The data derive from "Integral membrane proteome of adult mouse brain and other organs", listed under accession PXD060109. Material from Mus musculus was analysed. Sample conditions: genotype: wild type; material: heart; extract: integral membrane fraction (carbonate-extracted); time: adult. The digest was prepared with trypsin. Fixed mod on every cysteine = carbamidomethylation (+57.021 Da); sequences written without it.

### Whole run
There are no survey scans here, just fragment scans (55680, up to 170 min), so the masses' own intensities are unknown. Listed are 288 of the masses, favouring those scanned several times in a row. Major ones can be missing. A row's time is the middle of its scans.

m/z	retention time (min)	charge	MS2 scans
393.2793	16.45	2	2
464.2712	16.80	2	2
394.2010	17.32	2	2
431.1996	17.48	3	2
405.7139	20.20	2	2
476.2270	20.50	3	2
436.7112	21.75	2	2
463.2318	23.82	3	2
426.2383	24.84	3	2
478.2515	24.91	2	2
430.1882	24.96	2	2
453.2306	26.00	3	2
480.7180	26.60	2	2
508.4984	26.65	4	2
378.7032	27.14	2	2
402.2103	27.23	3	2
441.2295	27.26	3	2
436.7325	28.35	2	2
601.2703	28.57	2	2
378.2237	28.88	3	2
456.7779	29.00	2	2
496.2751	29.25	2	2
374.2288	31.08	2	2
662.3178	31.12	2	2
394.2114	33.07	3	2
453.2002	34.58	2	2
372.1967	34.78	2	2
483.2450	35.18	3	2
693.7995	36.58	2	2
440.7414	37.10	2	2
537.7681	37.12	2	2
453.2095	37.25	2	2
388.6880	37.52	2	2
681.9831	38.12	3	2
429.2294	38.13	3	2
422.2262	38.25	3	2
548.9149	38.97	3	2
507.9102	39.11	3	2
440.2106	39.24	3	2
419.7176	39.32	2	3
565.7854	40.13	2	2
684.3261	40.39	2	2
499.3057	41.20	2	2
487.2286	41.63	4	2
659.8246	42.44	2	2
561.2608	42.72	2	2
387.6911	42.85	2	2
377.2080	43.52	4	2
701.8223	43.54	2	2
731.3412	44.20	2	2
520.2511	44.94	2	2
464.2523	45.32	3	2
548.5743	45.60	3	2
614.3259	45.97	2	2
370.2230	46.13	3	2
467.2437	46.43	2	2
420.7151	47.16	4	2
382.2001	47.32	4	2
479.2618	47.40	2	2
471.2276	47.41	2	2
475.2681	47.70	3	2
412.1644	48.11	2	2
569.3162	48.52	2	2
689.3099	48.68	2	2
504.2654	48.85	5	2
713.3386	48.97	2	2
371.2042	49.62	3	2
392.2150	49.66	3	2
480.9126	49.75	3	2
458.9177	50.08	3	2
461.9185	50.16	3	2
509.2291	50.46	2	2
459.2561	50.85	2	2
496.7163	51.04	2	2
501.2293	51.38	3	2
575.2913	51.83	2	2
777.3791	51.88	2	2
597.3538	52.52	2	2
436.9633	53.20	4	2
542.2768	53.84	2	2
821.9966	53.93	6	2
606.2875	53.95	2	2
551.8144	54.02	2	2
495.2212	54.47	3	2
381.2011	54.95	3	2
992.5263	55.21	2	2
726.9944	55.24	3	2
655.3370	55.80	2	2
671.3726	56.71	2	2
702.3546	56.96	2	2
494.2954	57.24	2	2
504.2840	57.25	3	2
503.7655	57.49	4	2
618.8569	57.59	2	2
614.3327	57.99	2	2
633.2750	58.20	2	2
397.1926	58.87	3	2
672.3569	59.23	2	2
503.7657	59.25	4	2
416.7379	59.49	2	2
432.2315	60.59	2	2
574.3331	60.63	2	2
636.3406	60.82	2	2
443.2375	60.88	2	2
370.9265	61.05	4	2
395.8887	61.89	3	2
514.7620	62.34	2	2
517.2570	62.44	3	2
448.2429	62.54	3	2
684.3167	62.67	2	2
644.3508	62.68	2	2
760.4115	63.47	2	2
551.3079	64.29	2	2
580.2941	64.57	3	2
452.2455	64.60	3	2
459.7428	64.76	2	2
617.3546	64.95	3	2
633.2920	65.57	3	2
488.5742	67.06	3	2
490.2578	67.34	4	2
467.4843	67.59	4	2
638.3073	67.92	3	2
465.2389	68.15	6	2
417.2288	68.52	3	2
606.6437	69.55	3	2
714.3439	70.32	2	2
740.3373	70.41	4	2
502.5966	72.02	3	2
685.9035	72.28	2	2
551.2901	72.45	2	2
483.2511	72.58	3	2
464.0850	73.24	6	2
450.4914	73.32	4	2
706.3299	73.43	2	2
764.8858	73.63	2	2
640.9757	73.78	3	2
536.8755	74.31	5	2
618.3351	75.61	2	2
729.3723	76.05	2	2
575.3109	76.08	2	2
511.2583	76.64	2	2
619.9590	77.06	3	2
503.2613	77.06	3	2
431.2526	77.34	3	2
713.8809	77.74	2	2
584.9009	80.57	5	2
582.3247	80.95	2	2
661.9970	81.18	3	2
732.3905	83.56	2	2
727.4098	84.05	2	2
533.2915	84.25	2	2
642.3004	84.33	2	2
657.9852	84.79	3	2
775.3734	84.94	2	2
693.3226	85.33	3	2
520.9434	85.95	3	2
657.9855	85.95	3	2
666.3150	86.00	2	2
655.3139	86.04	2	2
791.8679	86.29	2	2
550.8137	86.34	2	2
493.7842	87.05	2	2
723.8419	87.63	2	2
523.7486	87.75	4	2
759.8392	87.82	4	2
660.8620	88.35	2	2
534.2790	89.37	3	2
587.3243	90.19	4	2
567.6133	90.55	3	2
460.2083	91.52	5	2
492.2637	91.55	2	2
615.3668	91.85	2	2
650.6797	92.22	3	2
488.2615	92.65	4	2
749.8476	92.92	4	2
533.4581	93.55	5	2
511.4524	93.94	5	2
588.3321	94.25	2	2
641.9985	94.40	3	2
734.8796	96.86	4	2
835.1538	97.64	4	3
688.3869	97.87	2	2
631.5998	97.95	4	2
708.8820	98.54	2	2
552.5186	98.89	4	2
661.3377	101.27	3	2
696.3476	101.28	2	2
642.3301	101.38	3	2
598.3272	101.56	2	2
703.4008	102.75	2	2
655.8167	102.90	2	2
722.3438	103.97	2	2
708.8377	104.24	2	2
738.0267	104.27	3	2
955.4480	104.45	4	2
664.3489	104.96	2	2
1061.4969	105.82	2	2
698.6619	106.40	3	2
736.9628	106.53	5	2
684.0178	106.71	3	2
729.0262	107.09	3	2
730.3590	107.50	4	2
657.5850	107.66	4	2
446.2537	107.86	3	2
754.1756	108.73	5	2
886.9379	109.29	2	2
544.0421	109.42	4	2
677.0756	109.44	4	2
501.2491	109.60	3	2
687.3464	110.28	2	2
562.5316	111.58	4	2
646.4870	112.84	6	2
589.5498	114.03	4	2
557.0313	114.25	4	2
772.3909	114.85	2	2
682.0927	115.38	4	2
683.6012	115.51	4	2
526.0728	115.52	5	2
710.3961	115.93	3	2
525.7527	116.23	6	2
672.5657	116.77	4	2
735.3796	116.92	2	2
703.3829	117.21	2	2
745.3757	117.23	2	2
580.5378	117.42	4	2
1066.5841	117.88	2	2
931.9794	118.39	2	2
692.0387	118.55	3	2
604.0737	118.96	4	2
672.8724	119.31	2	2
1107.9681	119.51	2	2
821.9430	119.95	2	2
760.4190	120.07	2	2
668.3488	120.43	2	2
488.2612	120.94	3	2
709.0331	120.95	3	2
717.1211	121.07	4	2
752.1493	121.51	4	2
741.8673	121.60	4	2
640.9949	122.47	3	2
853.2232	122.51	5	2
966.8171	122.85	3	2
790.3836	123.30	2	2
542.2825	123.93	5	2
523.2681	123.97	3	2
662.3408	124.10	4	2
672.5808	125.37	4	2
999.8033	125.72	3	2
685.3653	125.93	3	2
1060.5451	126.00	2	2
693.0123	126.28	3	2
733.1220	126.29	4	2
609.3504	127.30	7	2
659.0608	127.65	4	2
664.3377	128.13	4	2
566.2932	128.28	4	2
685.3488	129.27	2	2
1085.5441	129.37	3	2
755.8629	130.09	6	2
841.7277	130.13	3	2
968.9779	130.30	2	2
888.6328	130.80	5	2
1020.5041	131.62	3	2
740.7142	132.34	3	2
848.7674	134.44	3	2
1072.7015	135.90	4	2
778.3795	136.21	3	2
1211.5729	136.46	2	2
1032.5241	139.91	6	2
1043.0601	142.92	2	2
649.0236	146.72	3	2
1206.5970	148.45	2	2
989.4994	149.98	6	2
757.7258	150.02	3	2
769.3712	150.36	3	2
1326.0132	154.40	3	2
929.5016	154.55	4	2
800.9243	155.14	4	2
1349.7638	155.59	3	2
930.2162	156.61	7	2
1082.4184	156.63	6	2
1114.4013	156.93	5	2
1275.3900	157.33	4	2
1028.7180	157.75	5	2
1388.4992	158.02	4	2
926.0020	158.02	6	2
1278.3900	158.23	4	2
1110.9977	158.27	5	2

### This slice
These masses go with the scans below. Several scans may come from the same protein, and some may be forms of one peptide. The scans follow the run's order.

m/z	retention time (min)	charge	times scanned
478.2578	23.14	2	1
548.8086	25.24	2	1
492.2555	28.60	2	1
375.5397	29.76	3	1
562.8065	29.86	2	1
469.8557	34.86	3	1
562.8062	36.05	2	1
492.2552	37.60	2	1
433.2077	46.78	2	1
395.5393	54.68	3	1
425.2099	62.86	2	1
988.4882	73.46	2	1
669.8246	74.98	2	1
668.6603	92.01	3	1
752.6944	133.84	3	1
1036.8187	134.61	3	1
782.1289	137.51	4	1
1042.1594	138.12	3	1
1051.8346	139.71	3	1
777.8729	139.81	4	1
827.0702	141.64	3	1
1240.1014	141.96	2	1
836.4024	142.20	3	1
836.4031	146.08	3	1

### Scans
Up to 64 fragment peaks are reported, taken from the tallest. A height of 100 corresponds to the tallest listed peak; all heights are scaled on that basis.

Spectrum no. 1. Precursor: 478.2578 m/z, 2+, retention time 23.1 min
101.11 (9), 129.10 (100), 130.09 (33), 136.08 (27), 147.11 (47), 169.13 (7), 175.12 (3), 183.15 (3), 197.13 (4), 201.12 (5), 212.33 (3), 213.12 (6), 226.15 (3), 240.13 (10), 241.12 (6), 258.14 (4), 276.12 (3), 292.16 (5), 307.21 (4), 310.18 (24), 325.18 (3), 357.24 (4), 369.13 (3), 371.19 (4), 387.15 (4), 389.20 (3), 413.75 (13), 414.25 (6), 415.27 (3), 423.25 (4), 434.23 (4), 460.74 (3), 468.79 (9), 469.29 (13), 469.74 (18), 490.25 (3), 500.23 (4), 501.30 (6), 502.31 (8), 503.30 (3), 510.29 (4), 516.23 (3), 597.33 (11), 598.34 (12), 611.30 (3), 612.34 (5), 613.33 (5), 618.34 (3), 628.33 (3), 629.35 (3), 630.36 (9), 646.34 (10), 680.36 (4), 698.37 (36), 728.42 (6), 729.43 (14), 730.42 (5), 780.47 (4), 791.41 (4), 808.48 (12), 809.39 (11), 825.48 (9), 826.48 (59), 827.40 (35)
Annotation:
- y1, 147.11
- y2, 310.18
- y3, 423.25
- y4, 510.29
- y5, 597.33
- y6, 698.37
- y7, 827.40
- b2, 258.14
- b6, 646.34
- b7, 809.39
- y1-18, 129.10
- y1-17, 130.09
- y2-18, 292.16
- y6-18, 680.36
- b2-18, 240.13
- b2-17, 241.12
- b5-17, 516.23
- b6-18, 628.33
- a1, 101.11
- a6, 618.34
- precursor-17^2, 469.74
- int(SL), 201.12
- int(TSS), 276.12
- int(TSSL), 389.20
- imm(Y), 136.08
Best candidate: KETSSLYK
Confidence: 99%

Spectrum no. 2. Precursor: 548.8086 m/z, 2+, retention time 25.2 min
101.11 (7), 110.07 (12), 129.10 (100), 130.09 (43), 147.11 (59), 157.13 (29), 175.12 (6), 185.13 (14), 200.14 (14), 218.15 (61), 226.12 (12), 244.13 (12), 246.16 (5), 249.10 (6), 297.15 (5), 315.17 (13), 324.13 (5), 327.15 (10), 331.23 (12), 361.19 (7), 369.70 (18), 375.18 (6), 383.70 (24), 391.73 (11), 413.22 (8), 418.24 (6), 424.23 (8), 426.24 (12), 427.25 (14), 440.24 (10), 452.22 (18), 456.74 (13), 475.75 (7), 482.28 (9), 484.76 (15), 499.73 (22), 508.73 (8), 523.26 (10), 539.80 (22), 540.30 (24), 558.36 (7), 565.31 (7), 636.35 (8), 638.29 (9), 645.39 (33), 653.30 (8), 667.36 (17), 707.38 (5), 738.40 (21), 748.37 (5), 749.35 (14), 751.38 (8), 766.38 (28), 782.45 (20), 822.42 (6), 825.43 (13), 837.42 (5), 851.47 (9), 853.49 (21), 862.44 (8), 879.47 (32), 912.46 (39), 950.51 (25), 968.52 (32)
Annotation:
- y1, 147.11
- y2, 218.15
- y3, 331.23
- y5, 558.36
- y6, 645.39
- y7, 782.45
- y7^2, 391.73
- y8, 853.49
- y8^2, 427.25
- y9, 968.52
- y9^2, 484.76
- b2, 244.13
- b3, 315.17
- b4, 452.22
- b6, 653.30
- b6^2, 327.15
- b7, 766.38
- b7^2, 383.70
- b8, 879.47
- b8^2, 440.24
- b9, 950.51
- b9^2, 475.75
- y1-18, 129.10
- y1-17, 130.09
- y2-18, 200.14
- y8-18^2, 418.24
- b2-18, 226.12
- b3-18, 297.15
- b7-18, 748.37
- b7-17, 749.35
- b7-17^2, 375.18
- b8-17, 862.44
- a1, 101.11
- a4, 424.23
- a8, 851.47
- precursor-18^2, 539.80
- precursor-17^2, 540.30
- int(DAH), 324.13
- imm(H), 110.07
Best candidate: KDAHSNLLAK
Confidence: 99%
Another precursor seems to contribute: ALSSAGQHVAR (2+), giving y1 175.12, b2 185.13, y2 246.16, y4 482.28, y6 667.36, y7 738.40, y8 825.43, y9 912.46

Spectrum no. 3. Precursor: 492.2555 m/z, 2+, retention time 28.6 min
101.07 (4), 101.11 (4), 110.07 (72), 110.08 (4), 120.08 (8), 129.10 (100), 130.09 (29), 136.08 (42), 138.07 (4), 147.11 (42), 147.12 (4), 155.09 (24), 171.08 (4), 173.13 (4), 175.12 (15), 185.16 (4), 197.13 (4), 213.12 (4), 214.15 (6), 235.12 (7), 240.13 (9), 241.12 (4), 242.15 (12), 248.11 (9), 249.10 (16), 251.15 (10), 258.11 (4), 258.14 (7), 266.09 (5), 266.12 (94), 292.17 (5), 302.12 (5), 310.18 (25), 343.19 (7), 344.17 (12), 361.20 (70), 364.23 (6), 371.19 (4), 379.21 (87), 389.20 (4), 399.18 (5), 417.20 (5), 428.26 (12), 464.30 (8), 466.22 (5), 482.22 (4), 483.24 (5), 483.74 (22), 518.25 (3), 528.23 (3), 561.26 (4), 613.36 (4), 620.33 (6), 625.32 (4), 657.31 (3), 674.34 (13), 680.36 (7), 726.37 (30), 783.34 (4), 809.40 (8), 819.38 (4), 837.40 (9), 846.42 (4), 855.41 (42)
Annotation:
- y1, 147.11
- y2, 310.18
- y5, 625.32
- y6, 726.37
- y7, 855.41
- b2, 258.14
- b5, 561.26
- b6, 674.34
- b7, 837.40
- y1-18, 129.10
- y1-17, 130.09
- y2-18, 292.17
- b2-18, 240.13
- b2-17, 241.12
- b6-17, 657.31
- b7-18, 819.38
- a1, 101.11
- a7, 809.40
- precursor-17^2, 483.74
- int(TS[Formyl]SL), 417.20
- imm(Y), 136.08
Best candidate: KETS[Formyl]SLYK
Confidence: 45%
Alternatives: KETSS[Formyl]LYK - 40%

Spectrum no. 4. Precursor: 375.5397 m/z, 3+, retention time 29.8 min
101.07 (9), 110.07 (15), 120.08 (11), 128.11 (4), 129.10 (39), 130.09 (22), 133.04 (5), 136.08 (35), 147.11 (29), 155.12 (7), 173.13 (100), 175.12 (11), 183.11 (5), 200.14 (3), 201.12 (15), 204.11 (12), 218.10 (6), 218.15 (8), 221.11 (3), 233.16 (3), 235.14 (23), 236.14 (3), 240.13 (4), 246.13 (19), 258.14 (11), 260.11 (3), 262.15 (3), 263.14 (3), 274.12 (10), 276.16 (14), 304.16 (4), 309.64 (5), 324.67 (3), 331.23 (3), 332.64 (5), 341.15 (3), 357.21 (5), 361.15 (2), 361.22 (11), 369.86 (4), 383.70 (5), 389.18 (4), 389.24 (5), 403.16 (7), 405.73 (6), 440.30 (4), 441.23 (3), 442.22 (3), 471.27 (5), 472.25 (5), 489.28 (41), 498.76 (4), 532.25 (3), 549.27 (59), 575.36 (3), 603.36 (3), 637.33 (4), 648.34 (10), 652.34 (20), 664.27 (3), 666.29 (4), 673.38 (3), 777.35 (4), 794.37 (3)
Relative to scan 2, this peptide measures about 27.99 Da heavier. The peaks in common include scan 2's y1, y2 and y3. Moved by the same mass, divided by the ion's charge: scan 2's b6^2 to 341.15, b7 to 794.37, y6 to 673.38, y7^2 to 405.73, y9^2 to 498.76.
Annotation:
- y1, 147.11
- y2, 218.15
- y3, 331.23
- y6, 673.38
- y7^2, 405.73
- y9^2, 498.76
- b6^2, 341.15
- b7, 794.37
- y1-18, 129.10
- y1-17, 130.09
- y2-18, 200.14
- y2-17, 201.12
- b4-17^2, 218.10
- b6-17, 664.27
- b6-17^2, 332.64
- b7-17, 777.35
- b7-17^2, 389.18
- precursor-17^3, 369.86
- imm(H), 110.07
Best candidate: KDAHS[Formyl]NLLAK
Confidence: 85%

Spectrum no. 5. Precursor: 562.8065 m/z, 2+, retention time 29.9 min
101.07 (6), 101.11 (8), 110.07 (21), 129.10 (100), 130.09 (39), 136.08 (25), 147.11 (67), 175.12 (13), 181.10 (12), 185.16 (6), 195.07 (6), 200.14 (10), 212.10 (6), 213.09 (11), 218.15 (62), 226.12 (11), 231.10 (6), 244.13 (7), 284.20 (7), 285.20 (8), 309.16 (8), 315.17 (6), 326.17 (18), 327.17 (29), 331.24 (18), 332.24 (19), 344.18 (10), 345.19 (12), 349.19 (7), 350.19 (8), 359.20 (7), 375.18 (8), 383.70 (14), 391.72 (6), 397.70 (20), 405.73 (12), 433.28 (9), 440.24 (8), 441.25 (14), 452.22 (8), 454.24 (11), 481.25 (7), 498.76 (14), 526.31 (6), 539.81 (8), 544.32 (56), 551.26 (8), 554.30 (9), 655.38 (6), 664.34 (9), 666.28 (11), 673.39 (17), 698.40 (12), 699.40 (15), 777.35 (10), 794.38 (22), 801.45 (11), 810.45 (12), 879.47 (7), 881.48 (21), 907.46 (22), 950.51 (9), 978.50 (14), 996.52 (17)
The same neutral mass as scan 4, at another charge and at about the same time. Recurring here: that scan's b7, y1, y2, y3, y6, y7^2 and y9^2.
Annotation:
- y1, 147.11
- y2, 218.15
- y3, 331.24
- y6, 673.39
- y7, 810.45
- y7^2, 405.73
- y8, 881.48
- y8^2, 441.25
- y9, 996.52
- y9^2, 498.76
- b2, 244.13
- b3, 315.17
- b4, 452.22
- b7, 794.38
- b7^2, 397.70
- b8, 907.46
- b8^2, 454.24
- b9, 978.50
- y1-18, 129.10
- y1-17, 130.09
- y2-18, 200.14
- y6-18, 655.38
- b2-18, 226.12
- b7-17, 777.35
- a1, 101.11
- a8, 879.47
- a9, 950.51
- precursor-17^2, 554.30
- imm(H), 110.07
Best candidate: KDAHS[Formyl]NLLAK
Confidence: 85%

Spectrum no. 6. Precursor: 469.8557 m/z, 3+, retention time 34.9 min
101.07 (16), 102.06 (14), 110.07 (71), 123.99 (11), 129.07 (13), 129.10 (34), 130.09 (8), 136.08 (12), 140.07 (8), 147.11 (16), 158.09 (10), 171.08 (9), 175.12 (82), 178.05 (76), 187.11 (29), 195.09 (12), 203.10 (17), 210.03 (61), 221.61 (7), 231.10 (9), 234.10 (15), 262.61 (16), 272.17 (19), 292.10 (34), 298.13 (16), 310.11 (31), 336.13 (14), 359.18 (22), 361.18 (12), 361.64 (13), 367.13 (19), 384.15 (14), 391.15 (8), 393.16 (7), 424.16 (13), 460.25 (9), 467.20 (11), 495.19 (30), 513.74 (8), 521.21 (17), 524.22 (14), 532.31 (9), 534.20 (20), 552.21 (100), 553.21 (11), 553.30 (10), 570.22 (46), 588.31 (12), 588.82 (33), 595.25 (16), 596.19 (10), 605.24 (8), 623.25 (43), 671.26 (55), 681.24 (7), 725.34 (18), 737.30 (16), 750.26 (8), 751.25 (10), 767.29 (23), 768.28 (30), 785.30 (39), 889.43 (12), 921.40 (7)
Annotation: -
Best candidate: no reliable match

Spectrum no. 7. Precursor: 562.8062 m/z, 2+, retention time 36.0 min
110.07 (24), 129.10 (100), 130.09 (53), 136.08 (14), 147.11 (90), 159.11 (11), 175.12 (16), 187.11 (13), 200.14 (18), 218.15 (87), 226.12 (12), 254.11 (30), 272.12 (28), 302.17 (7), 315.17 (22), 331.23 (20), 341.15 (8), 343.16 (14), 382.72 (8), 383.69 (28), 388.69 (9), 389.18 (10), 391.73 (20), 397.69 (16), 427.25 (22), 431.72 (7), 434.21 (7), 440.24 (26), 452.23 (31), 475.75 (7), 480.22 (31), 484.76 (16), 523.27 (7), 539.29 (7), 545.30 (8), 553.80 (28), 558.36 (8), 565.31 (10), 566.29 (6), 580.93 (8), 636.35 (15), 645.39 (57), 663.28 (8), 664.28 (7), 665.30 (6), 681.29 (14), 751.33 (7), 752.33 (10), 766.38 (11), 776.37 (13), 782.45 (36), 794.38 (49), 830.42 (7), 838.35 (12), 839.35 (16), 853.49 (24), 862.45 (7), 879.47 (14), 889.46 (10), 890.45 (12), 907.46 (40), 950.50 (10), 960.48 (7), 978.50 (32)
The same neutral mass as scan 4, at another charge, but 6 min later. A modification may sit on another residue here, which would move the fragments between the two sites. Shared peaks include that scan's b6^2, b7, y1, y2 and y3.
Annotation:
- y1, 147.11
- y2, 218.15
- y3, 331.23
- y5, 558.36
- y6, 645.39
- y7, 782.45
- y7^2, 391.73
- y8, 853.49
- y8^2, 427.25
- y9^2, 484.76
- b2, 272.12
- b3, 343.16
- b4, 480.22
- b6, 681.29
- b6^2, 341.15
- b7, 794.38
- b7^2, 397.69
- b8, 907.46
- b9, 978.50
- y1-17, 130.09
- y2-18, 200.14
- y7-18^2, 382.72
- y9-18, 950.50
- y9-18^2, 475.75
- b2-18, 254.11
- b6-18, 663.28
- b7-18, 776.37
- b7-18^2, 388.69
- b7-17^2, 389.18
- b8-18, 889.46
- b9-18, 960.48
- a1, 129.10
- a3, 315.17
- a4, 452.23
- a7, 766.38
- a8, 879.47
- precursor-18^2, 553.80
- imm(H), 110.07
Best candidate: [Formyl]-KDAHSNLLAK
Confidence: 85%

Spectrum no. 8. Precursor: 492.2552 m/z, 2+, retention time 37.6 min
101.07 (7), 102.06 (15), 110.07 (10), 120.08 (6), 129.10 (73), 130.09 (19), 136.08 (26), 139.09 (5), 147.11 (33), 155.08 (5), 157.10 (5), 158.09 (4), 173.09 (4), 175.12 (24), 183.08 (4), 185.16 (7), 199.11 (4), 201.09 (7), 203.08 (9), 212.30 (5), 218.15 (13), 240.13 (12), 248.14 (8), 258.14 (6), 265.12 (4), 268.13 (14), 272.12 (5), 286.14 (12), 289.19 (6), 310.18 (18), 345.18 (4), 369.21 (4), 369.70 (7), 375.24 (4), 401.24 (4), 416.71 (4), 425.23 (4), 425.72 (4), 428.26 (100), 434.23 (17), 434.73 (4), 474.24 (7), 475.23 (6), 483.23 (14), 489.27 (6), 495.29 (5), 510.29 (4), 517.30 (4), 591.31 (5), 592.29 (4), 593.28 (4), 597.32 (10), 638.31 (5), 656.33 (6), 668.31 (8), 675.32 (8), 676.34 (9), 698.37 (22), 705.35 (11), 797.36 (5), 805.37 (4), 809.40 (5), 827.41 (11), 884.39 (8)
Against scan 1, this peptide measures about 27.99 Da heavier. Shared peaks include that scan's y1, y2, y4, y5, y6 and y7. Moved by the same mass: that scan's b2 to 286.14.
Annotation:
- y1, 147.11
- y2, 310.18
- y4, 510.29
- y5, 597.32
- y6, 698.37
- y7, 827.41
- b1, 157.10
- b2, 286.14
- y1-17, 130.09
- y7-18, 809.40
- b2-18, 268.13
- b5-18^2, 272.12
- b6-18, 656.33
- a1, 129.10
- a2, 258.14
- imm(E), 102.06
- imm(Y), 136.08
Best candidate: [Formyl]-KETSSLYK
Confidence: 90%

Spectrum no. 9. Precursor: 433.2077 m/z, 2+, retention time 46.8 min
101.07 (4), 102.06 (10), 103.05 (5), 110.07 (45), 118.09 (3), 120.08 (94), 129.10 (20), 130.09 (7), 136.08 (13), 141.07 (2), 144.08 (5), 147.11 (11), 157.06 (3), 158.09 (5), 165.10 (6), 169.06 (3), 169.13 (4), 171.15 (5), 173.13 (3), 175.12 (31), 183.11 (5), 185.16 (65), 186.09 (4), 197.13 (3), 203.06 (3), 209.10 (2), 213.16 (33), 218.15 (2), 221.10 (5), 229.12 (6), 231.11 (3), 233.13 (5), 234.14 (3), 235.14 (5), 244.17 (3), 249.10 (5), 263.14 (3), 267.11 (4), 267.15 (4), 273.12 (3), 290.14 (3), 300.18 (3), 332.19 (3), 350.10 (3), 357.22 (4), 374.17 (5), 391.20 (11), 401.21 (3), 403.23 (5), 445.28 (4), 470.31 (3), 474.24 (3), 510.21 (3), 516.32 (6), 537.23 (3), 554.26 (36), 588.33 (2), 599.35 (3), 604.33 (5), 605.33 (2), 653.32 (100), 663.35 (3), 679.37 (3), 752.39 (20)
Annotation:
- y1, 175.12
- y2, 290.14
- y3, 403.23
- y4, 516.32
- y5, 663.35
- b2, 203.06
- b3, 350.10
- y1-17, 158.09
- y2-17, 273.12
- y5-64, 599.35
Best candidate: SDM[Oxidation]LLS[Formyl]R
Confidence: 40%

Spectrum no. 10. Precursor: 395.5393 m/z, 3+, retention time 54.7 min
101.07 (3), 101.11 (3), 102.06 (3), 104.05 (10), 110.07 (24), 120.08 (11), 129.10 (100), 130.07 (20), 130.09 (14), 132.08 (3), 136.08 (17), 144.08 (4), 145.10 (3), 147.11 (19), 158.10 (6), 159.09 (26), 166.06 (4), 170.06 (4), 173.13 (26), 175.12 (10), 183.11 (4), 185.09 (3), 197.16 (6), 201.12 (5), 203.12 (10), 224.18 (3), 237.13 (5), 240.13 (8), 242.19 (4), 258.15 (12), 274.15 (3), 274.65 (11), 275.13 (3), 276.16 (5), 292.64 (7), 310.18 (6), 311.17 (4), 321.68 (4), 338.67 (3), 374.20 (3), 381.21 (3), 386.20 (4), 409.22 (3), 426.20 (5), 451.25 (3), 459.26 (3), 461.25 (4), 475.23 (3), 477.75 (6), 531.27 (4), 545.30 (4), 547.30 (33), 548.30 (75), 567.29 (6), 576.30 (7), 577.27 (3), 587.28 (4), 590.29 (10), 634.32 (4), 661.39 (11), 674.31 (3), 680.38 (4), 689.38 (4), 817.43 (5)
Annotation:
- y1, 147.11
- y2, 310.18
- y3, 381.21
- y4, 567.29
- y5, 680.38
- y6, 817.43
- y6^2, 409.22
- y7^2, 477.75
- y1-18, 129.10
- y1-17, 130.09
- a2, 203.12
- imm(K), 101.11
- imm(M), 104.05
- imm(H), 110.07
- imm(Y), 136.08
- imm(W), 159.09
Best candidate: MVHHLWAYK
Confidence: 99%

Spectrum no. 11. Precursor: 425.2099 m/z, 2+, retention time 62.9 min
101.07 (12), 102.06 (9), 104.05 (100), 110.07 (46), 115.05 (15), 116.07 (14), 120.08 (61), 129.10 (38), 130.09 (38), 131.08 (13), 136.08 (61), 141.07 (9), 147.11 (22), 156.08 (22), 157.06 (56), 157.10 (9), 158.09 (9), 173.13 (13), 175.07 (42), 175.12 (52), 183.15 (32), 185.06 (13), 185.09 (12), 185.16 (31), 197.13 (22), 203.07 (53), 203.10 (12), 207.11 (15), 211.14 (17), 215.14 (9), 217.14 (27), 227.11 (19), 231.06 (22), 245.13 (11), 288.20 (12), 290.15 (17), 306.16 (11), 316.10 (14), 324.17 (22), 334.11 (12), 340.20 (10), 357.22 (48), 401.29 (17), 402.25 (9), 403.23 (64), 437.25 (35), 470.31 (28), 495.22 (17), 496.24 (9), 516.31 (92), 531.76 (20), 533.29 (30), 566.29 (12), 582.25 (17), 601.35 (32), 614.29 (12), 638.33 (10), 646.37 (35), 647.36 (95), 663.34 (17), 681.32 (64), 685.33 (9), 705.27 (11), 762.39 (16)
Annotation:
- y1, 175.12
- y2, 290.15
- y3, 403.23
- y4, 516.31
- y5, 647.36
- y6, 762.39
- b2, 203.07
- b3, 334.11
- y1-17, 158.09
- b2-18, 185.06
- b3-18, 316.10
- a2, 175.07
- imm(M), 104.05
Best candidate: SDMLLS[Formyl]R
Confidence: 90%

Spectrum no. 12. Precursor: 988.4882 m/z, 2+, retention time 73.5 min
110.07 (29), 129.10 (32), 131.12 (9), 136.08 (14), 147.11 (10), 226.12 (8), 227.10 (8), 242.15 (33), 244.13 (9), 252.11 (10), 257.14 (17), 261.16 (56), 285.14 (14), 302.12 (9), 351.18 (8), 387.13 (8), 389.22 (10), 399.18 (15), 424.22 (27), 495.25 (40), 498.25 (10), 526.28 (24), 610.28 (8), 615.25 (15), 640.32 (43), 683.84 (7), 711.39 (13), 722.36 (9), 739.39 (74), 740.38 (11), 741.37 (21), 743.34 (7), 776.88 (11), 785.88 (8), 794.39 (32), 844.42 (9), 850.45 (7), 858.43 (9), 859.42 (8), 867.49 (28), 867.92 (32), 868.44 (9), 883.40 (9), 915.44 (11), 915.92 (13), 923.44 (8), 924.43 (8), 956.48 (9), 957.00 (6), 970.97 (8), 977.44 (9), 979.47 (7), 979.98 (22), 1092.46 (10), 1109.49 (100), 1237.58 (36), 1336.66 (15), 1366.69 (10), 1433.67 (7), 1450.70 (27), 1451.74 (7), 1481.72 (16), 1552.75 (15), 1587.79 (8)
Annotation:
- y1, 147.11
- y2, 261.16
- y3, 424.22
- y4, 495.25
- y5, 610.28
- y7, 883.40
- y9, 1109.49
- y10, 1237.58
- y11, 1336.66
- y12, 1450.70
- y13, 1587.79
- y13^2, 794.39
- y14^2, 867.92
- b2, 242.15
- b3, 389.22
- b4, 526.28
- b5, 640.32
- b6, 739.39
- b7, 867.49
- b11, 1366.69
- b11^2, 683.84
- b12, 1481.72
- b12^2, 741.37
- b13, 1552.75
- b13^2, 776.88
- b14^2, 858.43
- b15^2, 915.44
- y1-18, 129.10
- y2-17, 244.13
- y9-17, 1092.46
- y12-17, 1433.67
- y13-17^2, 785.88
- y14-17^2, 859.42
- y15-17^2, 923.44
- b6-17, 722.36
- b7-17, 850.45
- a6, 711.39
- precursor-18^2, 979.47
- precursor-17^2, 979.98
- int(PE), 227.10
- int(HN), 252.11
- int(FH-28), 257.14
- int(FH), 285.14
- int(HNV), 351.18
- int(PEC), 387.13
- int(FHN), 399.18
- int(PECLD), 615.25
- imm(H), 110.07
- imm(Y), 136.08
Best candidate: LQFHNVKPECLDAYNK
Confidence: 99%

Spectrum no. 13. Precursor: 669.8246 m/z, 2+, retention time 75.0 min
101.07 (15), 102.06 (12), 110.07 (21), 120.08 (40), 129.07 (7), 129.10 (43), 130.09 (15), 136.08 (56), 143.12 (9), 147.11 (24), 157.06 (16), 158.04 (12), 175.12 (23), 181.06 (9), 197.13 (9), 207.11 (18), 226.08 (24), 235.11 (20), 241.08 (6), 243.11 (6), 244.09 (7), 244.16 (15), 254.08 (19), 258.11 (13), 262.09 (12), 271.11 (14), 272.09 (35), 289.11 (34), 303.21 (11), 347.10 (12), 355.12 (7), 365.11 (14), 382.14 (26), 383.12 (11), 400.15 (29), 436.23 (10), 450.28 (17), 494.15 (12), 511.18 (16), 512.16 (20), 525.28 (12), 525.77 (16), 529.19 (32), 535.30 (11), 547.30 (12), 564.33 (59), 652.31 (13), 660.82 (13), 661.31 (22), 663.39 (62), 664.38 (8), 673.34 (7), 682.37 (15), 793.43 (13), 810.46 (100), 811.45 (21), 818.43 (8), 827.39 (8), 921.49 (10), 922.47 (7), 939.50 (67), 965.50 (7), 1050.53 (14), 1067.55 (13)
Annotation:
- y1, 147.11
- y2, 303.21
- y3, 450.28
- y4, 564.33
- y5, 663.39
- y6, 810.46
- y7, 939.50
- y8, 1067.55
- b1, 158.04
- b2, 272.09
- b3, 400.15
- b4, 529.19
- y1-18, 129.10
- y1-17, 130.09
- y4-17, 547.30
- y6-17, 793.43
- y7-18, 921.49
- y7-17, 922.47
- y8-17, 1050.53
- y8-18^2, 525.28
- y8-17^2, 525.77
- b2-18, 254.08
- b3-18, 382.14
- b3-17, 383.12
- b4-18, 511.18
- b4-17, 512.16
- a2, 244.09
- precursor-18^2, 660.82
- precursor-17^2, 661.31
- int(NQ), 243.11
- int(QE), 258.11
- imm(Q), 101.07
- imm(E), 102.06
- imm(F), 120.08
Best candidate: [Formyl]-ENQEFVNFRK
Confidence: 85%

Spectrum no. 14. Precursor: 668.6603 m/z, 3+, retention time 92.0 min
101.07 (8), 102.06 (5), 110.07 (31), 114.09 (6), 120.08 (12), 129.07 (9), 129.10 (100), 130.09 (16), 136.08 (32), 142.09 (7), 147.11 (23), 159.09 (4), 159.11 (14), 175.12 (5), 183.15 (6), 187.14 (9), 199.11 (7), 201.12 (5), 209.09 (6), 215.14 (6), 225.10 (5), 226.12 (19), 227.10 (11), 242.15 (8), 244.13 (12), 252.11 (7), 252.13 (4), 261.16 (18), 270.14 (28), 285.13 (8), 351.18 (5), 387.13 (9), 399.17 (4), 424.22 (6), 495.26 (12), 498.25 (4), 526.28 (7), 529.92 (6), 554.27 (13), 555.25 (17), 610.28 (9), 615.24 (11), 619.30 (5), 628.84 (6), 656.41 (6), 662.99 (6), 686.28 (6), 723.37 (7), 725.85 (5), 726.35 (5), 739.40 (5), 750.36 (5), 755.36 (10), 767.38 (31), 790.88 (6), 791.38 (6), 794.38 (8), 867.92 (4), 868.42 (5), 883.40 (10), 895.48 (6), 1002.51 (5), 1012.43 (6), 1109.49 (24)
Relative to scan 12, the neutral mass is about 28.00 Da heavier. The peaks in common include scan 12's y2, y3, y4, y5, y7, y9, y13^2 and y14^2. Moved by the same mass, divided by the ion's charge: scan 12's b2 to 270.14, b4 to 554.27, b6 to 767.38, b7 to 895.48, b12^2 to 755.36.
Annotation:
- y1, 147.11
- y2, 261.16
- y3, 424.22
- y4, 495.26
- y5, 610.28
- y6, 723.37
- y7, 883.40
- y8, 1012.43
- y9, 1109.49
- y9^2, 555.25
- y10^2, 619.30
- y12^2, 725.85
- y13^2, 794.38
- y13^3, 529.92
- y14^2, 867.92
- b1, 142.09
- b2, 270.14
- b4, 554.27
- b6, 767.38
- b7, 895.48
- b12^2, 755.36
- b13^2, 790.88
- y1-18, 129.10
- y1-17, 130.09
- y2-17, 244.13
- b2-18, 252.13
- b6-17, 750.36
- a1, 114.09
- a2, 242.15
- a4, 526.28
- precursor-17^3, 662.99
- int(PE-28), 199.11
- int(PE-18), 209.09
- int(PE), 227.10
- int(HN), 252.11
- int(FH), 285.13
- int(HNV), 351.18
- int(PEC), 387.13
- int(FHN), 399.17
- int(FHNV), 498.25
- int(PECLD), 615.24
- int(PECLDA), 686.28
- imm(Q), 101.07
- imm(E), 102.06
- imm(H), 110.07
- imm(F), 120.08
- imm(Y), 136.08
- y12^2 13C, 726.35
- y14^2 13C, 868.42
Best candidate: [Formyl]-LQFHNVKPECLDAYNK
Confidence: 85%

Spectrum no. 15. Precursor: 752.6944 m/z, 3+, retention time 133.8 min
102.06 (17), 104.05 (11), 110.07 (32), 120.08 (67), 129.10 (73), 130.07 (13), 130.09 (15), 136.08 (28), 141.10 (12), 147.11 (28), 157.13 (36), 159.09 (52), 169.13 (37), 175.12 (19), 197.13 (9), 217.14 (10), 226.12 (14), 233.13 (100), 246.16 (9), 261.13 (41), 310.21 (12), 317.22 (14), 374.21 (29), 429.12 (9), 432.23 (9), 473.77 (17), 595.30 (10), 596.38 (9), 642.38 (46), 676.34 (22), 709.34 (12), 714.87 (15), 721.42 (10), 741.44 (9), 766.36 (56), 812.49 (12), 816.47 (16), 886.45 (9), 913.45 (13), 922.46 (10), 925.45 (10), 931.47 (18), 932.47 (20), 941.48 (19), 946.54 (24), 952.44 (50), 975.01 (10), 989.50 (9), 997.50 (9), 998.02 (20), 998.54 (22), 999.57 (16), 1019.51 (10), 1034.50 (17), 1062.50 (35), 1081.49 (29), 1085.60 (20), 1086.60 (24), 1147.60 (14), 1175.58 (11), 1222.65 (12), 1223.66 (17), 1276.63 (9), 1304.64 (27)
Annotation:
- y1, 175.12
- y2, 246.16
- y3, 432.23
- y4, 595.30
- y5, 709.34
- y6, 766.36
- y7, 952.44
- y8, 1081.49
- y15^2, 925.45
- y16^2, 989.50
- b5, 676.34
- b8, 931.47
- b9, 1062.50
- b10, 1175.58
- b11, 1304.64
- b8-18, 913.45
- a9, 1034.50
- a10, 1147.60
- a11, 1276.63
- imm(E), 102.06
- imm(M), 104.05
- imm(Y), 136.08
- imm(W), 159.09
- b8 13C, 932.47
Best candidate: S[Formyl]YQLRPGTMIEWGNYWAR
Confidence: 75%
Alternatives: [Formyl]-SYQLRPGTMIEWGNYWAR - 10%

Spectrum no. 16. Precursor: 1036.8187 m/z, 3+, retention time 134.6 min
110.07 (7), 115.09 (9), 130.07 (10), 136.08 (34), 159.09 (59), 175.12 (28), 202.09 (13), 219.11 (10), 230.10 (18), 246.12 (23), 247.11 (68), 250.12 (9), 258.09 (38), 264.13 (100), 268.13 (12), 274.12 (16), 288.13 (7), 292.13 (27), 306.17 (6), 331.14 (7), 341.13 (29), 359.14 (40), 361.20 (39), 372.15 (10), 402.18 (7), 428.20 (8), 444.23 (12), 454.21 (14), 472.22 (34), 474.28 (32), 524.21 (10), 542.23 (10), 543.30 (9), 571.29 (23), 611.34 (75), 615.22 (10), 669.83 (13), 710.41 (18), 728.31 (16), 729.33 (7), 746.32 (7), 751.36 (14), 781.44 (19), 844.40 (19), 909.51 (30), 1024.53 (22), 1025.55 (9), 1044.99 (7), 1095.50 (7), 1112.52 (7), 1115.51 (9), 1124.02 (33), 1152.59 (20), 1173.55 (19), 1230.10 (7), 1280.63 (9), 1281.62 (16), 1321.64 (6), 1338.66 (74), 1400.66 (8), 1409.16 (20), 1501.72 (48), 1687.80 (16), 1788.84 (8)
Annotation:
- y1, 175.12
- y2, 361.20
- y3, 474.28
- y4, 611.34
- y4^2, 306.17
- y5, 710.41
- y6, 781.44
- y7, 909.51
- y8, 1024.53
- y9, 1152.59
- y10, 1281.62
- y11, 1338.66
- y11^2, 669.83
- y12, 1501.72
- y12^2, 751.36
- y13, 1687.80
- y13^2, 844.40
- y14, 1788.84
- y16^2, 1044.99
- y18^2, 1124.02
- y19^2, 1173.55
- y20^2, 1230.10
- y23^2, 1409.16
- b2, 292.13
- y11-17, 1321.64
- y18-17^2, 1115.51
- y23-17^2, 1400.66
- b2-18, 274.12
- b3-17, 372.15
- b6-17, 746.32
- a2, 264.13
- int(PC-28), 230.10
- int(PC), 258.09
- int(TW), 288.13
- int(PCT-18), 341.13
- int(PCT), 359.14
- int(TWN), 402.18
- int(PCTL), 472.22
- int(PCTLV), 571.29
- imm(H), 110.07
- imm(Y), 136.08
- imm(W), 159.09
Best candidate: QYPCTLVGTWNTWYGEQDQAVHLWR
Confidence: 99%

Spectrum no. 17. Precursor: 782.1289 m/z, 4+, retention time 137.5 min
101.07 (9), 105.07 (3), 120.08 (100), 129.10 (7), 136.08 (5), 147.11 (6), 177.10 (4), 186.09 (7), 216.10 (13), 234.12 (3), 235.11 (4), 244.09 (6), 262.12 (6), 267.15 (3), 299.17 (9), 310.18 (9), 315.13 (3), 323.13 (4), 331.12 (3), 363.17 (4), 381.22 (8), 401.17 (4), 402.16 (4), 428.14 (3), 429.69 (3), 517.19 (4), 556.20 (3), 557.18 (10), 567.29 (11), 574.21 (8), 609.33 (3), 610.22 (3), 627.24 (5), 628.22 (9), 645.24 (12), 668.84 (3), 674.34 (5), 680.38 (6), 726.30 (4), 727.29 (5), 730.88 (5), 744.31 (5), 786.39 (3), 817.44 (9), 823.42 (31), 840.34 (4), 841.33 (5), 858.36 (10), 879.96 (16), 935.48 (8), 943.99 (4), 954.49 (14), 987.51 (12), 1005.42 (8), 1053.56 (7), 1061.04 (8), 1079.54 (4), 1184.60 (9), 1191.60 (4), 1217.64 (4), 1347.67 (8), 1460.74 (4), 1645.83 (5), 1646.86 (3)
Compared with scan 10, this peptide measures about 1940.89 Da heavier. Shared peaks include that scan's y1, y2, y3, y4, y5 and y6.
Annotation:
- y1, 147.11
- y2, 310.18
- y3, 381.22
- y4, 567.29
- y5, 680.38
- y6, 817.44
- y7, 954.49
- y8, 1053.56
- y9, 1184.60
- y10, 1347.67
- y10^2, 674.34
- y11, 1460.74
- y11^2, 730.88
- y13, 1645.83
- y13^2, 823.42
- y14^2, 879.96
- y15^2, 943.99
- y16^2, 987.51
- y17^2, 1061.04
- y20^2, 1191.60
- b2, 244.09
- b3, 331.12
- b5, 574.21
- b6, 645.24
- b7, 744.31
- b9, 858.36
- b10, 1005.42
- y1-18, 129.10
- y12-17^2, 786.39
- y15-17^2, 935.48
- b4-17, 428.14
- b5-18, 556.20
- b5-17, 557.18
- b6-18, 627.24
- b6-17, 628.22
- b7-18, 726.30
- b7-17, 727.29
- b9-18, 840.34
- b9-17, 841.33
- a1, 101.07
- a2, 216.10
- int(GQ), 186.09
- int(FS), 235.11
- int(GGF), 262.12
- int(QIG), 299.17
- int(NEA), 315.13
- int(FSQ), 363.17
- int(SNEA), 402.16
- imm(F), 120.08
- imm(Y), 136.08
Best candidate: QDSNEAVGGFFSQIGQLYMVHHLWAYK
Confidence: 99%

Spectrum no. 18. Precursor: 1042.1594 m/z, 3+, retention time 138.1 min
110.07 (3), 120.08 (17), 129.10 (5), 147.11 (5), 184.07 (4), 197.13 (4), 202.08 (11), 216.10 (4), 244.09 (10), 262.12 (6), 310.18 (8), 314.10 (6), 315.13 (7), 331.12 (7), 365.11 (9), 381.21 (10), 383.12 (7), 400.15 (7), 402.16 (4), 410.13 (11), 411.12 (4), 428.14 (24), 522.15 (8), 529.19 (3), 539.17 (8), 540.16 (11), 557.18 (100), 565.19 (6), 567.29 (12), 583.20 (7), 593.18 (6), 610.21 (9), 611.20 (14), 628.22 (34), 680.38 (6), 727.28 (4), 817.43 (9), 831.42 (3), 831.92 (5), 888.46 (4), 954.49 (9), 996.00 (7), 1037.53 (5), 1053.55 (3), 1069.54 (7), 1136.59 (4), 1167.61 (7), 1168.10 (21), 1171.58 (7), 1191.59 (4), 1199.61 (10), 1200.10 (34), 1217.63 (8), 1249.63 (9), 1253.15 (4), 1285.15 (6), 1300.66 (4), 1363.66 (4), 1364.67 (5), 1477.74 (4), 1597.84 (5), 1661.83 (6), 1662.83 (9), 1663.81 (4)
Relative to scan 17, this peptide measures about 1.03 Da lighter. The peaks in common include scan 17's y1, y2, y3, y4, y5, y6, y7 and y8.
Annotation:
- y1, 147.11
- y2, 310.18
- y3, 381.21
- y4, 567.29
- y5, 680.38
- y6, 817.43
- y7, 954.49
- y8, 1053.55
- y10, 1363.66
- y13, 1661.83
- y13^2, 831.42
- b3, 314.10
- b4, 428.14
- b5, 557.18
- b6, 628.22
- b7, 727.28
- y1-18, 129.10
- y13-64, 1597.84
- b4-18, 410.13
- b5-18, 539.17
- b5-17, 540.16
- b6-18, 610.21
- b6-17, 611.20
- a4, 400.15
- a5, 529.19
- int(SN-18), 184.07
- int(SN), 202.08
- int(SQ), 216.10
- int(NE), 244.09
- int(GGF), 262.12
- int(NEA), 315.13
- int(SNE), 331.12
- int(SNEA), 402.16
- imm(H), 110.07
- imm(F), 120.08
- y13^2 13C, 831.92
- y10 13C, 1364.67
- y13 13C, 1662.83
Best candidate: [Gln->pyro-Glu]-QDSNEAVGGFFSQIGQLYM[Oxidation]VHHLWAYK
Confidence: 99%

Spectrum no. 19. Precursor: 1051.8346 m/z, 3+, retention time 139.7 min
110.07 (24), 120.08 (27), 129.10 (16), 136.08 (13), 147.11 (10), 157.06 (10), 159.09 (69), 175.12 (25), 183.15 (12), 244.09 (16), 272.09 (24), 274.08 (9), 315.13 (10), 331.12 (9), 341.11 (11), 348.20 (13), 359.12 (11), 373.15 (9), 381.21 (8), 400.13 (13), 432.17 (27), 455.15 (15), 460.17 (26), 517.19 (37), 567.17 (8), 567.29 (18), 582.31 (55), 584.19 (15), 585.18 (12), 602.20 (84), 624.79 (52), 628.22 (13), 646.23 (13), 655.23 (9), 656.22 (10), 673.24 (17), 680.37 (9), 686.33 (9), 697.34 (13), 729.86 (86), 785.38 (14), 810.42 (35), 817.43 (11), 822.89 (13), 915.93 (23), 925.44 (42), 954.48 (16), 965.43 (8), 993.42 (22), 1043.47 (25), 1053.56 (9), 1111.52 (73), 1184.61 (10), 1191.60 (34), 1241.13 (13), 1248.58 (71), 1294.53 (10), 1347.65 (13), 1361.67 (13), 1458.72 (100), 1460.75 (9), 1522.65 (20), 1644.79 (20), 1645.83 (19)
Compared with scan 17, this peptide measures about 28.00 Da heavier. The peaks in common include scan 17's y6, y7, y8, y9, y10, y11, y13 and y20^2. Shifted by that mass: scan 17's b2 to 272.09, b3 to 359.12, b5 to 602.20, b6 to 673.24.
Annotation:
- y1, 147.11
- y3, 381.21
- y4, 567.29
- y5, 680.37
- y6, 817.43
- y7, 954.48
- y8, 1053.56
- y9, 1184.61
- y10, 1347.65
- y11, 1460.75
- y13, 1645.83
- y20^2, 1191.60
- y21^2, 1241.13
- b1, 157.06
- b2, 272.09
- b3, 359.12
- b5, 602.20
- b6, 673.24
- y1-18, 129.10
- b3-18, 341.11
- b4-18, 455.15
- b5-18, 584.19
- b5-17, 585.18
- b6-18, 655.23
- b6-17, 656.22
- a2, 244.09
- a3, 331.12
- int(NEA), 315.13
- imm(H), 110.07
- imm(F), 120.08
- imm(Y), 136.08
- imm(W), 159.09
Best candidate: [Formyl]-QDSNEAVGGFFSQIGQLYMVHHLWAYK
Confidence: 90%

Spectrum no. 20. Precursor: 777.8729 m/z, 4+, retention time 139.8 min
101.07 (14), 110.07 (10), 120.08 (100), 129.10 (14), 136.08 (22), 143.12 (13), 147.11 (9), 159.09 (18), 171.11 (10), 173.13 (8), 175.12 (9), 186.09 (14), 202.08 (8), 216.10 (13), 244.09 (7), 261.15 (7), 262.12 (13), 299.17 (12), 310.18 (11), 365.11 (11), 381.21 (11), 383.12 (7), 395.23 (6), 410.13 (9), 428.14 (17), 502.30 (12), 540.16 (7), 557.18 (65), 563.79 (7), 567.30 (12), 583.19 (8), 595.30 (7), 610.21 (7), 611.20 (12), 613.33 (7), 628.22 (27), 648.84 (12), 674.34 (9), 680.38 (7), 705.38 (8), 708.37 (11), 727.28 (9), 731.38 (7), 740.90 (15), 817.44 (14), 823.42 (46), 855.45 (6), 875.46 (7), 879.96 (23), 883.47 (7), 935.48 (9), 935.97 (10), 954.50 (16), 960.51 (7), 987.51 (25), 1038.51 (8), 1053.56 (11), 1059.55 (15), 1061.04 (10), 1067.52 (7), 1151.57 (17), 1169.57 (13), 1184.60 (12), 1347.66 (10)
Compared with scan 18, this peptide measures about 15.99 Da lighter. The peaks in common include that scan's b7, y1, y2, y3, y4, y6, y7 and y8. Moved by the same mass, divided by the ion's charge: scan 18's y10 to 1347.66, y13^2 to 823.42.
Annotation:
- y1, 147.11
- y2, 310.18
- y3, 381.21
- y4, 567.30
- y6, 817.44
- y7, 954.50
- y8, 1053.56
- y9, 1184.60
- y10, 1347.66
- y10^2, 674.34
- y13^2, 823.42
- y14^2, 879.96
- y16^2, 987.51
- y17^2, 1061.04
- b4, 428.14
- b5, 557.18
- b6, 628.22
- b7, 727.28
- y1-18, 129.10
- y15-17^2, 935.48
- b4-18, 410.13
- b5-17, 540.16
- b6-18, 610.21
- b6-17, 611.20
- int(AV-28), 143.12
- int(AV), 171.11
- int(GQ), 186.09
- int(SN), 202.08
- int(SQ), 216.10
- int(NE), 244.09
- int(GGF), 262.12
- int(QIG), 299.17
- imm(Q), 101.07
- imm(H), 110.07
- imm(F), 120.08
- imm(Y), 136.08
- imm(W), 159.09
Best candidate: [Gln->pyro-Glu]-QDSNEAVGGFFSQIGQLYMVHHLWAYK
Confidence: 99%

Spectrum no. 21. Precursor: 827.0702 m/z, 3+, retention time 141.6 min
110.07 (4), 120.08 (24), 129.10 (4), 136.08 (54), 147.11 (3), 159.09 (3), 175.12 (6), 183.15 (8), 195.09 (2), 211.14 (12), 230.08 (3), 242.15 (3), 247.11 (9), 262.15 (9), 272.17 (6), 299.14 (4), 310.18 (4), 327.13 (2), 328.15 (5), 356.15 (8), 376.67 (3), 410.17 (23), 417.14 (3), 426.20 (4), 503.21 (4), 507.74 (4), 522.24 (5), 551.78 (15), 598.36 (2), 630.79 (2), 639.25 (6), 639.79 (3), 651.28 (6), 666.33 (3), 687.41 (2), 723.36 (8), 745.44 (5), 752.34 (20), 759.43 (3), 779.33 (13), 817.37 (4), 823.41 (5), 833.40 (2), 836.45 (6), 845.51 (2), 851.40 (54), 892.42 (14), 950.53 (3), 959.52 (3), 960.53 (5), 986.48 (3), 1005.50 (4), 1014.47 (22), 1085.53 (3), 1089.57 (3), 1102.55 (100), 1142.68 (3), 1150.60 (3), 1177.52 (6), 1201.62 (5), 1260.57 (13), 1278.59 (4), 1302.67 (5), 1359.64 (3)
Annotation:
- y1, 175.12
- y2, 262.15
- y4, 522.24
- y5, 651.28
- y6, 779.33
- y7, 892.42
- y8, 1005.50
- y9, 1102.55
- y9^2, 551.78
- y10, 1201.62
- y11, 1302.67
- b2, 195.09
- b5, 639.25
- b6, 752.34
- b6^2, 376.67
- b7, 851.40
- b7^2, 426.20
- b8, 1014.47
- b8^2, 507.74
- b10, 1278.59
- b10^2, 639.79
- y9-17, 1085.53
- b10-18, 1260.57
- b10-18^2, 630.79
- b11-18, 1359.64
- a7, 823.41
- int(PL-28), 183.15
- int(PL), 211.14
- int(IQ), 242.15
- int(YY-28), 299.14
- int(YY), 327.13
- imm(H), 110.07
- imm(Y), 136.08
- imm(W), 159.09
Best candidate: HGWEELVYYTVPLIQEMESR
Confidence: 99%

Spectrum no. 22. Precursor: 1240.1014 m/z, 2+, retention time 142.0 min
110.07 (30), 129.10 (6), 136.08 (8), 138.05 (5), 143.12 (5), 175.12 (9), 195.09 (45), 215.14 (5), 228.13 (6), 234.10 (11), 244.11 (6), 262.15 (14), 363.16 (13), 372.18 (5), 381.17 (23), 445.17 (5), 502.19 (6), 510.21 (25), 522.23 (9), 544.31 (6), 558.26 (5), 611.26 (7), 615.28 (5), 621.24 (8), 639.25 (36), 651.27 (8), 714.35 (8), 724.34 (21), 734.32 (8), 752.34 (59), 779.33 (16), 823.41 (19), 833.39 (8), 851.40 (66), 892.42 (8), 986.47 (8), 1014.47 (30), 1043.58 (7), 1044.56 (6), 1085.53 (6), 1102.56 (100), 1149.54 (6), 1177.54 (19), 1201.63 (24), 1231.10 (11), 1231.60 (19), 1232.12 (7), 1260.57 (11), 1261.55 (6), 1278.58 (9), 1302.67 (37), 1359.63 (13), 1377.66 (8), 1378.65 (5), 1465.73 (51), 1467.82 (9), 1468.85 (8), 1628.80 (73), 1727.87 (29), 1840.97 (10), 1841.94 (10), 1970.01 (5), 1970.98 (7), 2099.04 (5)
Same neutral mass as scan 21, in a different charge state and at about the same time. Recurring here: scan 21's y2, y4, y5, y6, y7, y9, y10 and y11.
Annotation:
- y1, 175.12
- y2, 262.15
- y4, 522.23
- y5, 651.27
- y6, 779.33
- y7, 892.42
- y9, 1102.56
- y10, 1201.63
- y11, 1302.67
- y12, 1465.73
- y13, 1628.80
- y14, 1727.87
- y15, 1840.97
- y16, 1970.01
- y17, 2099.04
- b2, 195.09
- b3, 381.17
- b4, 510.21
- b5, 639.25
- b6, 752.34
- b7, 851.40
- b8, 1014.47
- b9, 1177.54
- b10, 1278.58
- b11, 1377.66
- y9-17, 1085.53
- b3-18, 363.16
- b5-18, 621.24
- b6-18, 734.32
- b7-18, 833.39
- b10-18, 1260.57
- b11-18, 1359.63
- a5, 611.26
- a6, 724.34
- a7, 823.41
- a8, 986.47
- a9, 1149.54
- precursor-18^2, 1231.10
- precursor-17^2, 1231.60
- int(GW), 244.11
- int(EEL), 372.18
- int(WEE), 445.17
- int(GWEE), 502.19
- int(WEEL), 558.26
- imm(H), 110.07
- imm(Y), 136.08
Best candidate: HGWEELVYYTVPLIQEMESR
Confidence: 99%

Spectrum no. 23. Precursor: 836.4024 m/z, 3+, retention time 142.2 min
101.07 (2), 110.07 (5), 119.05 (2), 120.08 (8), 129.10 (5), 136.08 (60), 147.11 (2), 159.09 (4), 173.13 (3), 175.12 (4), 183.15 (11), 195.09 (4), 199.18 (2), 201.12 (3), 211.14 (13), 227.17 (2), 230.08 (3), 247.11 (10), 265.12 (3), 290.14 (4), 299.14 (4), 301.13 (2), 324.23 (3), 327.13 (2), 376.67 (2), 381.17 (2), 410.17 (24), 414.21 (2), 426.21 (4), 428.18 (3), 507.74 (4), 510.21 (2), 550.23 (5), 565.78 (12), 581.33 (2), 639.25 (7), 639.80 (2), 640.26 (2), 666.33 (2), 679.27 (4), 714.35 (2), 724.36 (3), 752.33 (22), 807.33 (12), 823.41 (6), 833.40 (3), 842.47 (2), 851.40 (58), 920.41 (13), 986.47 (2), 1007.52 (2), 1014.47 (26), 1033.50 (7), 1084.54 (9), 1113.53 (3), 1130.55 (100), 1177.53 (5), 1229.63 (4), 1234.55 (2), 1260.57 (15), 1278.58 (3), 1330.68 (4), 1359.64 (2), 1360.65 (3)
Relative to scan 21, the neutral mass is about 28.00 Da heavier. Shared peaks include scan 21's b6^2, b7, b7^2, b8, b8^2, b10, b10^2 and y1. Moved by the same mass: that scan's y2 to 290.14, y4 to 550.23, y5 to 679.27, y6 to 807.33, y7 to 920.41.
Annotation:
- y1, 175.12
- y2, 290.14
- y4, 550.23
- y5, 679.27
- y6, 807.33
- y7, 920.41
- y8, 1033.50
- y9, 1130.55
- y9^2, 565.78
- y10, 1229.63
- y11, 1330.68
- b2, 195.09
- b3, 381.17
- b4, 510.21
- b5, 639.25
- b6, 752.33
- b6^2, 376.67
- b7, 851.40
- b7^2, 426.21
- b8, 1014.47
- b8^2, 507.74
- b9, 1177.53
- b10, 1278.58
- b10^2, 639.80
- y9-17, 1113.53
- b7-18, 833.40
- b10-18, 1260.57
- b11-18, 1359.64
- a7, 823.41
- a8, 986.47
- int(TV-28), 173.13
- int(PL-28), 183.15
- int(LI-28), 199.18
- int(TV), 201.12
- int(PL), 211.14
- int(LI), 227.17
- int(YT-18), 247.11
- int(YT), 265.12
- int(YY-28), 299.14
- int(PLI), 324.23
- int(YY), 327.13
- int(YYT-18), 410.17
- int(YYT), 428.18
- int(PLIQE), 581.33
- imm(Q), 101.07
- imm(H), 110.07
- imm(Y), 136.08
- imm(W), 159.09
- b11-18 13C, 1360.65
Best candidate: HGWEELVYYTVPLIQEMES[Formyl]R
Confidence: 90%

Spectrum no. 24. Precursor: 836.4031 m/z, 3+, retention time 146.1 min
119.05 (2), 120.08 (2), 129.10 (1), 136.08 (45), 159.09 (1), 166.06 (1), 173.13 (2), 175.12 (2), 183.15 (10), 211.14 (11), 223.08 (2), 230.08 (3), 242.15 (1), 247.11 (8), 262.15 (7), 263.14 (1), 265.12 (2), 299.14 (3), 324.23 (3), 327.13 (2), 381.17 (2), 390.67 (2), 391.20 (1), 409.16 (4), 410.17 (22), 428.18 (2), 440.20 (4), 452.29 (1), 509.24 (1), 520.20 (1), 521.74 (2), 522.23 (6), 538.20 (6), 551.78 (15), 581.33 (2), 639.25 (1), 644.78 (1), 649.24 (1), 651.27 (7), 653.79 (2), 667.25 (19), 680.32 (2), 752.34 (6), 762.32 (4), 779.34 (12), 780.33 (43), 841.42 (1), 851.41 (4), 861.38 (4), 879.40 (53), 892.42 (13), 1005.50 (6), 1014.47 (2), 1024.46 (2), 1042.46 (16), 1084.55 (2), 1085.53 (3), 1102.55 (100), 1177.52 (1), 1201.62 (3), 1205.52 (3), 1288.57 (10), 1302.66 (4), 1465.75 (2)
Relative to scan 21, this peptide measures about 28.00 Da heavier. The peaks in common include that scan's y5, y6, y7, y8, y9, y9^2, y10 and y11. Shifted by that mass, divided by the ion's charge: that scan's b2 to 223.08, b5 to 667.25, b6 to 780.33, b6^2 to 390.67, b7 to 879.40.
Annotation:
- y1, 175.12
- y2, 262.15
- y3, 391.20
- y4, 522.23
- y5, 651.27
- y6, 779.34
- y7, 892.42
- y8, 1005.50
- y9, 1102.55
- y9^2, 551.78
- y10, 1201.62
- y11, 1302.66
- y12, 1465.75
- b1, 166.06
- b2, 223.08
- b3, 409.16
- b4, 538.20
- b5, 667.25
- b6, 780.33
- b6^2, 390.67
- b7, 879.40
- b7^2, 440.20
- b8, 1042.46
- b8^2, 521.74
- b9, 1205.52
- b10^2, 653.79
- y9-18, 1084.55
- y9-17, 1085.53
- b4-18, 520.20
- b5-18, 649.24
- b6-18, 762.32
- b7-18, 861.38
- b8-18, 1024.46
- b10-18, 1288.57
- b10-18^2, 644.78
- a3, 381.17
- a5, 639.25
- a6, 752.34
- a7, 851.41
- a8, 1014.47
- a9, 1177.52
- int(PL-28), 183.15
- int(PL), 211.14
- int(IQ), 242.15
- int(YT-18), 247.11
- int(VY), 263.14
- int(YT), 265.12
- int(YY-28), 299.14
- int(PLI), 324.23
- int(YY), 327.13
- int(YYT-18), 410.17
- int(YYT), 428.18
- int(PLIQ), 452.29
- int(PLIQE), 581.33
- imm(Y), 136.08
- imm(W), 159.09
Best candidate: [Formyl]-HGWEELVYYTVPLIQEMESR
Confidence: 90%

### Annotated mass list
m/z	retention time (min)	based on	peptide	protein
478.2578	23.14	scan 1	KETSSLYK	Nipsnap2
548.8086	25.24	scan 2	KDAHSNLLAK	Nipsnap2
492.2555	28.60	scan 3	KETS[Formyl]SLYK (site uncertain)	Nipsnap2
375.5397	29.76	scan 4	KDAHS[Formyl]NLLAK	Nipsnap2
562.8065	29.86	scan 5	KDAHS[Formyl]NLLAK	Nipsnap2
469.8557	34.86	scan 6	unlabelled	-
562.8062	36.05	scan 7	[Formyl]-KDAHSNLLAK	Nipsnap2
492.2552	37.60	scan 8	[Formyl]-KETSSLYK	Nipsnap2
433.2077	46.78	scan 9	SDM[Oxidation]LLS[Formyl]R (only a guess)	Nipsnap2, if the peptide is right
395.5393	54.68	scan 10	MVHHLWAYK	a variant or close relative of Nipsnap2
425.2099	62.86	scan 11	SDMLLS[Formyl]R	Nipsnap2
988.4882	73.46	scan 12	LQFHNVKPECLDAYNK	Nipsnap2
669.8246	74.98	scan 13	[Formyl]-ENQEFVNFRK	Nipsnap2
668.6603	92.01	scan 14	[Formyl]-LQFHNVKPECLDAYNK	Nipsnap2
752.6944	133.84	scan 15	S[Formyl]YQLRPGTMIEWGNYWAR (site uncertain)	Nipsnap2
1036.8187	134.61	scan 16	QYPCTLVGTWNTWYGEQDQAVHLWR	Nipsnap2
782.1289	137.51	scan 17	QDSNEAVGGFFSQIGQLYMVHHLWAYK	a variant or close relative of Nipsnap2
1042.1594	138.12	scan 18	[Gln->pyro-Glu]-QDSNEAVGGFFSQIGQLYM[Oxidation]VHHLWAYK	a variant or close relative of Nipsnap2
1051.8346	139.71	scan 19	[Formyl]-QDSNEAVGGFFSQIGQLYMVHHLWAYK	a variant or close relative of Nipsnap2
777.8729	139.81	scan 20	[Gln->pyro-Glu]-QDSNEAVGGFFSQIGQLYMVHHLWAYK	a variant or close relative of Nipsnap2
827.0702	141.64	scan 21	HGWEELVYYTVPLIQEMESR	Nipsnap2
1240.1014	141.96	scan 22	HGWEELVYYTVPLIQEMESR	Nipsnap2
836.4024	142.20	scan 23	HGWEELVYYTVPLIQEMES[Formyl]R	Nipsnap2
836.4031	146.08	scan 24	[Formyl]-HGWEELVYYTVPLIQEMESR	Nipsnap2

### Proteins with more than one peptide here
- Scans 1, 2, 3, 4, 5, 7, 8, 10, 11, 12, 13, 14, 15, 16, 17, 18, 19, 20, 21, 22, 23 and 24: 10 peptides of Protein NipSnap homolog 2 (Nipsnap2, O55126) or of its close relatives. Scan 9 may belong here too.